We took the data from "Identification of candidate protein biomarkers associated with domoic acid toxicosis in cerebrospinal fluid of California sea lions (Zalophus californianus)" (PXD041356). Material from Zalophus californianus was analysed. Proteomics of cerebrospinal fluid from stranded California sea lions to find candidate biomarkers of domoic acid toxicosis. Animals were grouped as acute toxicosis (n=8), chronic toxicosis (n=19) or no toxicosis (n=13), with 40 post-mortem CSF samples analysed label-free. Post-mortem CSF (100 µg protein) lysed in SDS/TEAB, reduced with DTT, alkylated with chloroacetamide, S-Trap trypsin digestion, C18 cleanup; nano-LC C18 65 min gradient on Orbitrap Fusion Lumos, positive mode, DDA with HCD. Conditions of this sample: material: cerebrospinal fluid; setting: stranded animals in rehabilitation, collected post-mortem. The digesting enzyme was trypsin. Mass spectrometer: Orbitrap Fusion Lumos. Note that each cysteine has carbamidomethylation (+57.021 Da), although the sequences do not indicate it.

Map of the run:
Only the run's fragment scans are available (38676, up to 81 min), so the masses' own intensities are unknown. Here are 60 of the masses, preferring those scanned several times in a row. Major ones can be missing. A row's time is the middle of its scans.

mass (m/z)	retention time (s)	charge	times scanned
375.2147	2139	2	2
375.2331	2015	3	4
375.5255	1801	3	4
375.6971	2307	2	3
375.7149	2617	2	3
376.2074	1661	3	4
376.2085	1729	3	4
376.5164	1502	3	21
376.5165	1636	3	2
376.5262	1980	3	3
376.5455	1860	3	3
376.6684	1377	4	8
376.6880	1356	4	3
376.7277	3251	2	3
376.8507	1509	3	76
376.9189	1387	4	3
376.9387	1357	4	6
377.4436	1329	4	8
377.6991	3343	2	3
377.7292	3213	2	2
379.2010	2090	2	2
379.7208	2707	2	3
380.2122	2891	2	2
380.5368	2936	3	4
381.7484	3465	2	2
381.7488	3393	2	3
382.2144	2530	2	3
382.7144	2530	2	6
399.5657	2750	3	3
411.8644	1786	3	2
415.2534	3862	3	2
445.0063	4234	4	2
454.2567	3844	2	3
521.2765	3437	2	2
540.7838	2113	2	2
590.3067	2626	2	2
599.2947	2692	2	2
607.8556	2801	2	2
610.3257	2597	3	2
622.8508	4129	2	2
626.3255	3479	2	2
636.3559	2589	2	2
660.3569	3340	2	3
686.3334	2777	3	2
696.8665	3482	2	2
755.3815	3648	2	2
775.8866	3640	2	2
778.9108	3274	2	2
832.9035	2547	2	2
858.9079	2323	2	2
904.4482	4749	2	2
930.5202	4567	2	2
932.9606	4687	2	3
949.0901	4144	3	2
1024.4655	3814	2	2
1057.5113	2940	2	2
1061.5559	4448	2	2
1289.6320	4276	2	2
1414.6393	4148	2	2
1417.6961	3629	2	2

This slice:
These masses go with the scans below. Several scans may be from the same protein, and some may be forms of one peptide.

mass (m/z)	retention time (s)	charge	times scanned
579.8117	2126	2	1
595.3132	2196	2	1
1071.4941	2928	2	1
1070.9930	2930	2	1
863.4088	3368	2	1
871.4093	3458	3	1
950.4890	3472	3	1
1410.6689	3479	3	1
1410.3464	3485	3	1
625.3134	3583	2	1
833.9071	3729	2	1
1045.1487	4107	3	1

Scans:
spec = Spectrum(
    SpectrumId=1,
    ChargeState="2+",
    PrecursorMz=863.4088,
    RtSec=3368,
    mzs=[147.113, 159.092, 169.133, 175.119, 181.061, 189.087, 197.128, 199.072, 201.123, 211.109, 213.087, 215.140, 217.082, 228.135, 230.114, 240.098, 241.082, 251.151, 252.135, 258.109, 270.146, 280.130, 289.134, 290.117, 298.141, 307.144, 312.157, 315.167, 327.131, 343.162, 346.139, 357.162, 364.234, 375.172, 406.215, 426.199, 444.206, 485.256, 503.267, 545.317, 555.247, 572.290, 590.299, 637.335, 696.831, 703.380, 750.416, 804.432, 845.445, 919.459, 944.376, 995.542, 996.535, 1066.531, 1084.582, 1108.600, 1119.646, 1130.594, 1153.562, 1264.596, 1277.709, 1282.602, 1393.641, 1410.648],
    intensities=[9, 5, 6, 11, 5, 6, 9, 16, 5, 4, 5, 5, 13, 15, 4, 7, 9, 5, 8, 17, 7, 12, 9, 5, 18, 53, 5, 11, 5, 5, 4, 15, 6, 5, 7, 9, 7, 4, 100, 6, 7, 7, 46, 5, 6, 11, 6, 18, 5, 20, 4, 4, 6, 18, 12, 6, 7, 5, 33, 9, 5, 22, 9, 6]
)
Call: ESVQESFDTLSPVCK 99%
Annotated peaks:
mz,ion
147.113,y1
169.133,int(PV-CO)
189.087,a2
197.128,int(PV)
199.072,b2-H2O
201.123,int(LS)
215.140,int(TL)
217.082,b2
228.135,int(VQ)
230.114,int(QE-CO)
240.098,int(QE-H2O)
258.109,int(QE)
289.134,y2-H2O
290.117,y2-NH3
298.141,b3-H2O
307.144,y2
315.167,int(SVQ)
357.162,int(PVC)
406.215,y3
426.199,b4-H2O
444.206,b4
485.256,y4-H2O
503.267,y4
555.247,b5-H2O
572.290,y5-H2O
590.299,y5
696.831,y12-H2O²⁺
703.380,y6
804.432,y7
919.459,y8
1066.531,y9
1153.562,y10
1264.596,y11-H2O
1282.602,y11
1393.641,y12-NH3
1410.648,y12

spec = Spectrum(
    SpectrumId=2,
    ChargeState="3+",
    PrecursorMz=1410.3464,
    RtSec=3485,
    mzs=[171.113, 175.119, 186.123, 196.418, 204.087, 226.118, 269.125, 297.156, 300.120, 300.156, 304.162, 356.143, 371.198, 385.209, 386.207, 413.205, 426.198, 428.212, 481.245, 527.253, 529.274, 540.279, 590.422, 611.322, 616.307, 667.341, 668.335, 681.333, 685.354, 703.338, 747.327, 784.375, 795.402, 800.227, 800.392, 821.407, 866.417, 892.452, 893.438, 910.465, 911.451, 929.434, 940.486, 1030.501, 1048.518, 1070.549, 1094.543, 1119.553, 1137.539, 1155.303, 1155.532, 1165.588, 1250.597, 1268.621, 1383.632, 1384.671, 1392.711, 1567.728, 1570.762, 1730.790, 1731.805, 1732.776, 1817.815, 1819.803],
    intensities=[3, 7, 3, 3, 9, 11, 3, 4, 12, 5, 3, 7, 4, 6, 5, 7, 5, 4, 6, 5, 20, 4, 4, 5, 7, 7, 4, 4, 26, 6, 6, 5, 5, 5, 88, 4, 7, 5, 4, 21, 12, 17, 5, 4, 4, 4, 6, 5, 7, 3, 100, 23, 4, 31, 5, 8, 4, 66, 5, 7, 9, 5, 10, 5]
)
Call: GLEAGKEPQPSAPAQETGYSTLAQSYPSDLPEEPSSPQER 90%
Annotated peaks:
mz,ion
171.113,b2
175.119,y1
186.123,int(GK)
226.118,int(PQ)
297.156,int(PAQ)
300.120,int(PSD)
300.156,b3
304.162,y2
386.207,int(EAGK)
413.205,int(PSDL)
426.198,int(PAQE)
428.212,b5
481.245,int(PQPSA)
529.274,y4
616.307,y5
667.341,b14²⁺
685.354,b7
703.338,y6
800.392,y7
866.417,b18-NH3²⁺
892.452,b9-H2O
893.438,b9-NH3
910.465,b9
929.434,y8
1094.543,b11
1155.532,y10
1165.588,b12
1250.597,y11-H2O
1268.621,y11
1383.632,y12
1567.728,y14
1730.790,y15
1731.805,y15 iso1
1817.815,y16

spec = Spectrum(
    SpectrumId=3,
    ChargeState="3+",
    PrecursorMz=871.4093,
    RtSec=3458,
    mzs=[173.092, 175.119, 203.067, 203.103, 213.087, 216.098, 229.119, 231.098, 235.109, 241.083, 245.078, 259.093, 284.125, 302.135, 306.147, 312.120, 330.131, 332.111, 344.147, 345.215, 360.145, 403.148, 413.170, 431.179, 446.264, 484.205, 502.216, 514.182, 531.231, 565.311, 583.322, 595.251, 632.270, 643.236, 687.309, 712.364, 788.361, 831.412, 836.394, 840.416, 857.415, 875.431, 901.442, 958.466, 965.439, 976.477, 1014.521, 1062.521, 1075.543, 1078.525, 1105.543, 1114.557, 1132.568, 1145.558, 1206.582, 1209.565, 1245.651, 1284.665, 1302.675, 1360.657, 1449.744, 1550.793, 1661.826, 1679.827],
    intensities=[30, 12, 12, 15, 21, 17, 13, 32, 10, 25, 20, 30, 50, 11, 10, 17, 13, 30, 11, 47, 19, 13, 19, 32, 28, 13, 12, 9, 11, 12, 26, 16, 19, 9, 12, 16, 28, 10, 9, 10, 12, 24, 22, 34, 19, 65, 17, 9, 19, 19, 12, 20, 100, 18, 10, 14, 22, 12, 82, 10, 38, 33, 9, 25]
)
Call: ATEEASDEVETFGLGVTYEHTPTK with an M+1 precursor 99%
Annotated peaks:
mz,ion
173.092,b2
203.067,int(SD)
203.103,int(TE-CO)
213.087,int(TE-H2O)
229.119,int(EV)
231.098,int(TE)
241.083,int(EE-H2O)
245.078,int(DE)
259.093,int(EE)
284.125,b3-H2O
302.135,b3
306.147,int(TFG)
312.120,int(EEA-H2O)
330.131,int(EEA)
332.111,int(SDE)
344.147,int(DEV)
345.215,y3
403.148,int(EASD)
413.170,b4-H2O
431.179,b4
446.264,y4
484.205,b5-H2O
502.216,b5
565.311,y5-H2O
583.322,y5
712.364,y6
831.412,y15-H2O²⁺
840.416,y15²⁺
857.415,y7-H2O
875.431,y7
958.466,y8-H2O
976.477,y8
1075.543,y9
1114.557,y10-H2O
1132.568,y10
1245.651,y11
1284.665,y12-H2O
1302.675,y12
1449.744,y13
1550.793,y14
1661.826,y15-H2O
1679.827,y15

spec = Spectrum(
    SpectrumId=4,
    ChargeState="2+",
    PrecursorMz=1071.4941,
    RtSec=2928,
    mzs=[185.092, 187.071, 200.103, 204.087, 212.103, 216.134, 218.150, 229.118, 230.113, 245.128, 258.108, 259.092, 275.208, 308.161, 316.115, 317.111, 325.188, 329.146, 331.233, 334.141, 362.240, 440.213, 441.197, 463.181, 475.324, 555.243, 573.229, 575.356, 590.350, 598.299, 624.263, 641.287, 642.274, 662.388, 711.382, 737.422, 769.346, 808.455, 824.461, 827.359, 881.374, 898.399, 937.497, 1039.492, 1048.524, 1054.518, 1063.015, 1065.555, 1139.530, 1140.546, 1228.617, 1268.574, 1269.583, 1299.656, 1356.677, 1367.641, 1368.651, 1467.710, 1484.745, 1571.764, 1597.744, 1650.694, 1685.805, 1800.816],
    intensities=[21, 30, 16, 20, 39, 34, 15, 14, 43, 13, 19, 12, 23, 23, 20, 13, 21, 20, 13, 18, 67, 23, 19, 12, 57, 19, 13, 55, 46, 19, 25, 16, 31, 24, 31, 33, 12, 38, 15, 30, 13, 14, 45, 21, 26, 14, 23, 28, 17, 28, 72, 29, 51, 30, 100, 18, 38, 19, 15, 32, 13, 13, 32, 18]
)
Call: AAGEESTQVETSCESPFLAK with an M+1 precursor 85%
Annotated peaks:
mz,ion
200.103,b3
218.150,y2
329.146,b4
331.233,y3
575.356,y5
662.388,y6
898.399,y16-NH3²⁺
1139.530,y10
1268.574,y11
1269.583,y11 iso1
1367.641,y12
1368.651,y12 iso1

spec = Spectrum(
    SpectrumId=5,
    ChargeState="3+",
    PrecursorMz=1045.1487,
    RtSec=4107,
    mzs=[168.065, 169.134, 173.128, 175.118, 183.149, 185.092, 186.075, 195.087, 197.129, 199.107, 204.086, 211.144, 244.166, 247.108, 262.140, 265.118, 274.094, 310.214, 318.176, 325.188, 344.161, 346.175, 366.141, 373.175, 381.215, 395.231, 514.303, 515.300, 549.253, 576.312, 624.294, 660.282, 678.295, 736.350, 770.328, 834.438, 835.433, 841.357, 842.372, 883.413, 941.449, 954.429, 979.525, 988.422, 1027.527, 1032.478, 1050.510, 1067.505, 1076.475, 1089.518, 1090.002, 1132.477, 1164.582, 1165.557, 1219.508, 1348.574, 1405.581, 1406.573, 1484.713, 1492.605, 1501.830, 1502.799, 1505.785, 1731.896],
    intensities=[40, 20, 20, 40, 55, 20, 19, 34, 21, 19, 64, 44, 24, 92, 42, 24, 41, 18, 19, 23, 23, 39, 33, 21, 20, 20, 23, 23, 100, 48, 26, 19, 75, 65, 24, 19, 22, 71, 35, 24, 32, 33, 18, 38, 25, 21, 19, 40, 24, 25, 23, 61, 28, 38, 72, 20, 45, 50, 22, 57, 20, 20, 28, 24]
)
Call: YTVPLPSPVQDSENLSGESGSFYEGTEDK with an M+1 precursor 90%
Annotated peaks:
mz,ion
247.108,b2-H2O
262.140,y2
265.118,b2
310.214,int(VPL)
325.188,int(PVQ)
346.175,b3-H2O
373.175,y3-H2O
381.215,int(PSPV)
395.231,int(PLPS)
549.253,y5
660.282,y6-H2O
678.295,y6
841.357,y7
988.422,y8
1132.477,y10
1219.508,y11
1405.581,y13
1406.573,y13 iso1
1492.605,y14

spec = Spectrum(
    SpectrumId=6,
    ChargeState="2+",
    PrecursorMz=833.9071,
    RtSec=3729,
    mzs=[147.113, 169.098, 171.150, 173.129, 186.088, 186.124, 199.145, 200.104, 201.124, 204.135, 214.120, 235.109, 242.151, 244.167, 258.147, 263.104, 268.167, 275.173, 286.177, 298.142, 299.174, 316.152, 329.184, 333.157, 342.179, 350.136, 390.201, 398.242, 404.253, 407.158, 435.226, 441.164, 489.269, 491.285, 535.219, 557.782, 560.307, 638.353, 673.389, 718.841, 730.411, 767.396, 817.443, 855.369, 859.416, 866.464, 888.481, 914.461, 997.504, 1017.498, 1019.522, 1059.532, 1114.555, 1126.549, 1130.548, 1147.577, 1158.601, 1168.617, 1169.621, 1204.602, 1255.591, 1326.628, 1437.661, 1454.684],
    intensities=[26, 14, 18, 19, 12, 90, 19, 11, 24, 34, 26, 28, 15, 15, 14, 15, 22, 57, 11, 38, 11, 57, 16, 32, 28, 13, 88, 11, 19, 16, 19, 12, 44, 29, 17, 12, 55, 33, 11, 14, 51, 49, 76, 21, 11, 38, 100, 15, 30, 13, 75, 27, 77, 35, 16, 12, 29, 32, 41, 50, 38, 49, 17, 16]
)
Call: ISDFGQMASGLAVDAGK 90%
Annotated peaks:
mz,ion
147.113,y1
173.129,a2
186.088,int(GQ)
186.124,y2-H2O
201.124,b2
204.135,y2
235.109,int(DF-CO)
242.151,int(GLA)
258.147,y3-NH3
263.104,int(DF)
275.173,y3
298.142,b3-H2O
316.152,b3
329.184,int(ASGL)
333.157,int(FGQ)
350.136,int(SDF)
390.201,y4
407.158,int(SDFG)
489.269,y5
560.307,y6
673.389,y7
730.411,y8
817.443,y9
888.481,y10
1019.522,y11
1130.548,y12-NH3
1147.577,y12
1204.602,y13
Apparently also in the isolation window: NVQAEEMVEFSSGLK (2+), giving b2 214.120, b3 342.179, y4 404.253, y5 491.285, y6 638.353, y7 767.396, y8 866.464, y9 997.504, y10 1126.549, y11 1255.591, y12 1326.628, y13 1454.684

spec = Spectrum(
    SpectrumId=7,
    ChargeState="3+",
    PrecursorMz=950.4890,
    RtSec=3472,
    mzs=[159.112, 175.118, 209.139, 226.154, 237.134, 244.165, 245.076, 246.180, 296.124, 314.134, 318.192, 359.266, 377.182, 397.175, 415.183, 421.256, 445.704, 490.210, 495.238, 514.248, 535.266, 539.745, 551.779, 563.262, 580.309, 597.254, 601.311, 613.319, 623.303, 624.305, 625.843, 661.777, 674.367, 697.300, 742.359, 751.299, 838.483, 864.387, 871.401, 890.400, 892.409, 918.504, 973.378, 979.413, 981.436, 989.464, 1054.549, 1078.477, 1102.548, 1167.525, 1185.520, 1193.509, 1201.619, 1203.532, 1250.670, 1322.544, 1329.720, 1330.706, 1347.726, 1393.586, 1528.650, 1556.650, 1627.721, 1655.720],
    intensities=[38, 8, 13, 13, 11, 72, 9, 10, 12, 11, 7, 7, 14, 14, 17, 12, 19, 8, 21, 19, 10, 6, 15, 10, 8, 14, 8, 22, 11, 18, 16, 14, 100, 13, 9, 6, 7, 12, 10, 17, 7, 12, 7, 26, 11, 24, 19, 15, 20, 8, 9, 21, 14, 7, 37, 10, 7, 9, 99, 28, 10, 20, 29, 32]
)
Call: SVPSETVVEESSTGLPPVTDENHVIVK 60%
Annotated peaks:
mz,ion
159.112,a2
246.180,y2
296.124,int(PSE-H2O)
314.134,int(PSE)
359.266,y3
415.183,int(PSET)
514.248,int(PSETV)
613.319,int(PSETVV)
625.843,y11²⁺
674.367,y12²⁺
838.483,y7
1054.549,y9
1250.670,y11
1329.720,y12-H2O
1330.706,y12-NH3
1347.726,y12

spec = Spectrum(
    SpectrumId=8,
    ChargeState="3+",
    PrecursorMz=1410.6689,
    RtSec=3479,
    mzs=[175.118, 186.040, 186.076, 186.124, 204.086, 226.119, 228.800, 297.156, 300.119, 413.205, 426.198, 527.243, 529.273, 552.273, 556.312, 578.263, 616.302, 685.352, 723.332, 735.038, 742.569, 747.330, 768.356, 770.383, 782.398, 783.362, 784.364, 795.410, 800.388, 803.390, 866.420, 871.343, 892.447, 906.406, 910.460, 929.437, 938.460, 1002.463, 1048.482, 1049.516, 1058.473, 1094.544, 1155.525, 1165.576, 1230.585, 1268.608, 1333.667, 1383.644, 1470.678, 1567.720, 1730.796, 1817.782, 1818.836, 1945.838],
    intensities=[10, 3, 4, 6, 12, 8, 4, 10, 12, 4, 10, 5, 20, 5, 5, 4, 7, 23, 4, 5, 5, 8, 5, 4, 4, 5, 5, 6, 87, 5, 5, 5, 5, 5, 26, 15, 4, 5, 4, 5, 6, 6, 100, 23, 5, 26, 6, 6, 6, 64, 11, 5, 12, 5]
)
Call: GLEAGKEPQPSAPAQETGYSTLAQSYPSDLPEEPSSPQER with an M+1 precursor 85%
Annotated peaks:
mz,ion
175.118,y1
186.124,int(GK)
226.119,int(PQ)
297.156,int(PAQ)
300.119,int(PSD)
413.205,int(PSDL)
426.198,int(PAQE)
527.243,int(PAQET)
529.273,y4
552.273,int(PSAPAQ)
556.312,b6
578.263,y10²⁺
616.302,y5
685.352,b7
782.398,b8
783.362,y7-NH3
784.364,y14²⁺
800.388,y7
866.420,b18-NH3²⁺
892.447,b9-H2O
910.460,b9
929.437,y8
1058.473,y9
1094.544,b11
1155.525,y10
1165.576,b12
1268.608,y11
1333.667,b14
1383.644,y12
1470.678,y13
1567.720,y14
1730.796,y15

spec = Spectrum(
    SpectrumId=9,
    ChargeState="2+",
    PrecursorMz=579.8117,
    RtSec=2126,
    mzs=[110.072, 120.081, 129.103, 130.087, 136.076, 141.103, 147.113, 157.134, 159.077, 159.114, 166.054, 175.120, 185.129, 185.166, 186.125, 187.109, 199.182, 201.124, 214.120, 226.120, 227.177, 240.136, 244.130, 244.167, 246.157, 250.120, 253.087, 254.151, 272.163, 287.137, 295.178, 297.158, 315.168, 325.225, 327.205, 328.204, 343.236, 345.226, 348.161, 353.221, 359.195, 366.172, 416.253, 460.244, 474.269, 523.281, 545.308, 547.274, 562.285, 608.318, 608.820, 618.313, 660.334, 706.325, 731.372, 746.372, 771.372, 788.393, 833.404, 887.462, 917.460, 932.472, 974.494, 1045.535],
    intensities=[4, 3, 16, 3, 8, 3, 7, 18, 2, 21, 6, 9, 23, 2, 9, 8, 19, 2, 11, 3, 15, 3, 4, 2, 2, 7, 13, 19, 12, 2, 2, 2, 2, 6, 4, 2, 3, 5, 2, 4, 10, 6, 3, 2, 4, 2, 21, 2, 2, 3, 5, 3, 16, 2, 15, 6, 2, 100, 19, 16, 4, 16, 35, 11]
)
Call: LASVGADAEVAR 99%
Annotated peaks:
mz,ion
157.134,a2
159.077,int(AS)
159.114,int(SV-CO)
175.120,y1
185.129,b2
187.109,int(SV)
226.120,int(SVG-H2O)
244.130,int(SVG)
244.167,a3
246.157,y2
254.151,b3-H2O
272.163,b3
315.168,int(ASVG)
345.226,y3
353.221,b4-H2O
474.269,y4
545.308,y5
660.334,y6
731.372,y7
771.372,y8-NH3
788.393,y8
887.462,y9
974.494,y10
1045.535,y11

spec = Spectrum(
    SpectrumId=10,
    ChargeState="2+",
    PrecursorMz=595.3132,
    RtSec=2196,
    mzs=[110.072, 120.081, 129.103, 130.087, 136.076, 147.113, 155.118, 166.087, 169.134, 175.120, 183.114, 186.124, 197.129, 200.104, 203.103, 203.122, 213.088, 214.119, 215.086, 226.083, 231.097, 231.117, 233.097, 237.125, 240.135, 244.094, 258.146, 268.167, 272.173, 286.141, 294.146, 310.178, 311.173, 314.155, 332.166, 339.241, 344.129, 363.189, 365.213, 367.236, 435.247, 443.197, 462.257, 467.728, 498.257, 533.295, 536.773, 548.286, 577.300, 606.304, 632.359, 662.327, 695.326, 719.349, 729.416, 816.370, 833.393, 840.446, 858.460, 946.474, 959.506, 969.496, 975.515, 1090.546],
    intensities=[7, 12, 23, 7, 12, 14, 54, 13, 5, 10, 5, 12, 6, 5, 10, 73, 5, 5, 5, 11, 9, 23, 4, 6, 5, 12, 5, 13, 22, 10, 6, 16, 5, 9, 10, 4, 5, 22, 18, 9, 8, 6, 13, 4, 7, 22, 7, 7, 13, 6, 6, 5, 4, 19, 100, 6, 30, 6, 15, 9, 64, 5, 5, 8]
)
Call: VMTEPVAVSEK 99%
Annotated peaks:
mz,ion
129.103,y1-H2O
130.087,y1-NH3
147.113,y1
169.134,int(PV-CO)
197.129,int(PV)
203.103,int(TE-CO)
203.122,a2
213.088,int(TE-H2O)
215.086,int(MT-H2O)
231.097,int(TE)
231.117,b2
233.097,int(MT)
258.146,y2-H2O
268.167,int(PVA)
314.155,b3-H2O
332.166,b3
363.189,y3
365.213,y7²⁺
367.236,int(PVAV)
443.197,b4-H2O
462.257,y4
533.295,y5
536.773,y10-H2O²⁺
632.359,y6
729.416,y7
840.446,y8-H2O
858.460,y8
959.506,y9
1090.546,y10
Apparently also in the isolation window: ENINGNFEPR (2+), giving y1 175.120, b2 244.094, y2 272.173, y4 548.286, y5 662.327, y6 719.349, y7 833.393, y8 946.474

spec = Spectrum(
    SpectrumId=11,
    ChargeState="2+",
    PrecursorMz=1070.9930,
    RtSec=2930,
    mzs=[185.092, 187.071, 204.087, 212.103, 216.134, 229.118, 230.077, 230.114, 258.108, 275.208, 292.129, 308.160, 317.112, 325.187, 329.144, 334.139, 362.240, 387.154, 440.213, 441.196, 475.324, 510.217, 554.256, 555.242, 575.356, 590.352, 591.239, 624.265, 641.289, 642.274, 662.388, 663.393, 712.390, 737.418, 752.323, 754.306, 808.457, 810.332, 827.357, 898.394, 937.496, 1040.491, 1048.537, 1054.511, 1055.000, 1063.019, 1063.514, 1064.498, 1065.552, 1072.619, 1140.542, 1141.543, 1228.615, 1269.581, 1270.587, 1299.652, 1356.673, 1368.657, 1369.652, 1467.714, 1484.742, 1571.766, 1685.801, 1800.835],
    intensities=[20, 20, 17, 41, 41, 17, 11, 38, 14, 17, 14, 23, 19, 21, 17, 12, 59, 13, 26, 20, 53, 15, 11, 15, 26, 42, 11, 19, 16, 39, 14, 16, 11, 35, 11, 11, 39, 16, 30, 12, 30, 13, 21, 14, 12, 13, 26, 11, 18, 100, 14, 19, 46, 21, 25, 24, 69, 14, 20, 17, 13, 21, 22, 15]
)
Call: AAGEESTQVETSCESPFLAK 60%
Annotated peaks:
mz,ion
329.144,b4
575.356,y5
662.388,y6
898.394,y16-NH3²⁺

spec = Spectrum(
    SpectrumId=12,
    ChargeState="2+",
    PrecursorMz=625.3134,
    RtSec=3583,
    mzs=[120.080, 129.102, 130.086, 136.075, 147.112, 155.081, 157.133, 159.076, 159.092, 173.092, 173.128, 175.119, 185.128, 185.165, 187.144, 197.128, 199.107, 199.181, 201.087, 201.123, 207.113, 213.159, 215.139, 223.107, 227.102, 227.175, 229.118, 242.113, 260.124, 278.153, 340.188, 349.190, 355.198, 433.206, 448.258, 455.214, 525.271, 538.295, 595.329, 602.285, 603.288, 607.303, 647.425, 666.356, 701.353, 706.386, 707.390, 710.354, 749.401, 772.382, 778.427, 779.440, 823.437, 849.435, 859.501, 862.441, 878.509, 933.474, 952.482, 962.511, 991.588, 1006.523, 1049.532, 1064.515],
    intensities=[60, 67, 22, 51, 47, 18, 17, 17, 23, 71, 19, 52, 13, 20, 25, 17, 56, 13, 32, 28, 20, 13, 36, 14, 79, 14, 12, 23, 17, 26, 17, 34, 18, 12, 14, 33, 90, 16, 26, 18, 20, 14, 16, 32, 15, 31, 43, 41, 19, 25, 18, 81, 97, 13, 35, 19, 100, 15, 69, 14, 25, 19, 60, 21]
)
Call: AEPELDFVAMK 99%
Annotated peaks:
mz,ion
120.080,Imm-F
129.102,y1-H2O
130.086,y1-NH3
147.112,y1
173.092,a2
201.087,b2
278.153,y2
340.188,int(PEL)
349.190,y3
433.206,int(DFVA)
448.258,y4
455.214,int(PELD)
525.271,y9²⁺
595.329,y5
602.285,int(PELDF)
701.353,int(PELDFV)
710.354,y6
823.437,y7
952.482,y8
1049.532,y9
Apparently also in the isolation window: SATIVLQSYLR (2+), giving b2 159.076, y1 175.119, b3 260.124, y4 538.295, y5 666.356, y6 779.440, y7 878.509, y8 991.588

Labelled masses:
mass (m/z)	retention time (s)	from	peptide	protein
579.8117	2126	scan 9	LASVGADAEVAR	MAP2
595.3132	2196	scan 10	VMTEPVAVSEK	MAP2
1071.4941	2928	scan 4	AAGEESTQVETSCESPFLAK with an M+1 precursor	MAP2
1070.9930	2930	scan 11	AAGEESTQVETSCESPFLAK (uncertain)	MAP2, if the peptide is right
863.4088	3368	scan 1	ESVQESFDTLSPVCK	MAP2
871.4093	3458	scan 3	ATEEASDEVETFGLGVTYEHTPTK with an M+1 precursor	MAP2
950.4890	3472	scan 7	SVPSETVVEESSTGLPPVTDENHVIVK (uncertain)	MAP2, if the peptide is right
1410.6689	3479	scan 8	GLEAGKEPQPSAPAQETGYSTLAQSYPSDLPEEPSSPQER with an M+1 precursor	MAP2
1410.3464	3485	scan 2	GLEAGKEPQPSAPAQETGYSTLAQSYPSDLPEEPSSPQER	MAP2
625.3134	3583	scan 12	AEPELDFVAMK	MAP2
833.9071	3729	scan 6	ISDFGQMASGLAVDAGK	MAP2
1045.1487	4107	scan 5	YTVPLPSPVQDSENLSGESGSFYEGTEDK with an M+1 precursor	MAP2

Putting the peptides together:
- Scans 1, 2, 3, 4, 5, 6, 8, 9, 10 and 12: 9 peptides of Microtubule-associated protein (MAP2, A0A6J2CJF9). These scans cover residues 598-608, 679-693, 698-737, 853-872, 898-909, 954-982, 1058-1081, 1116-1126 and 1136-1152 of its 1970 residues. Scans 7 and 11 may belong here too.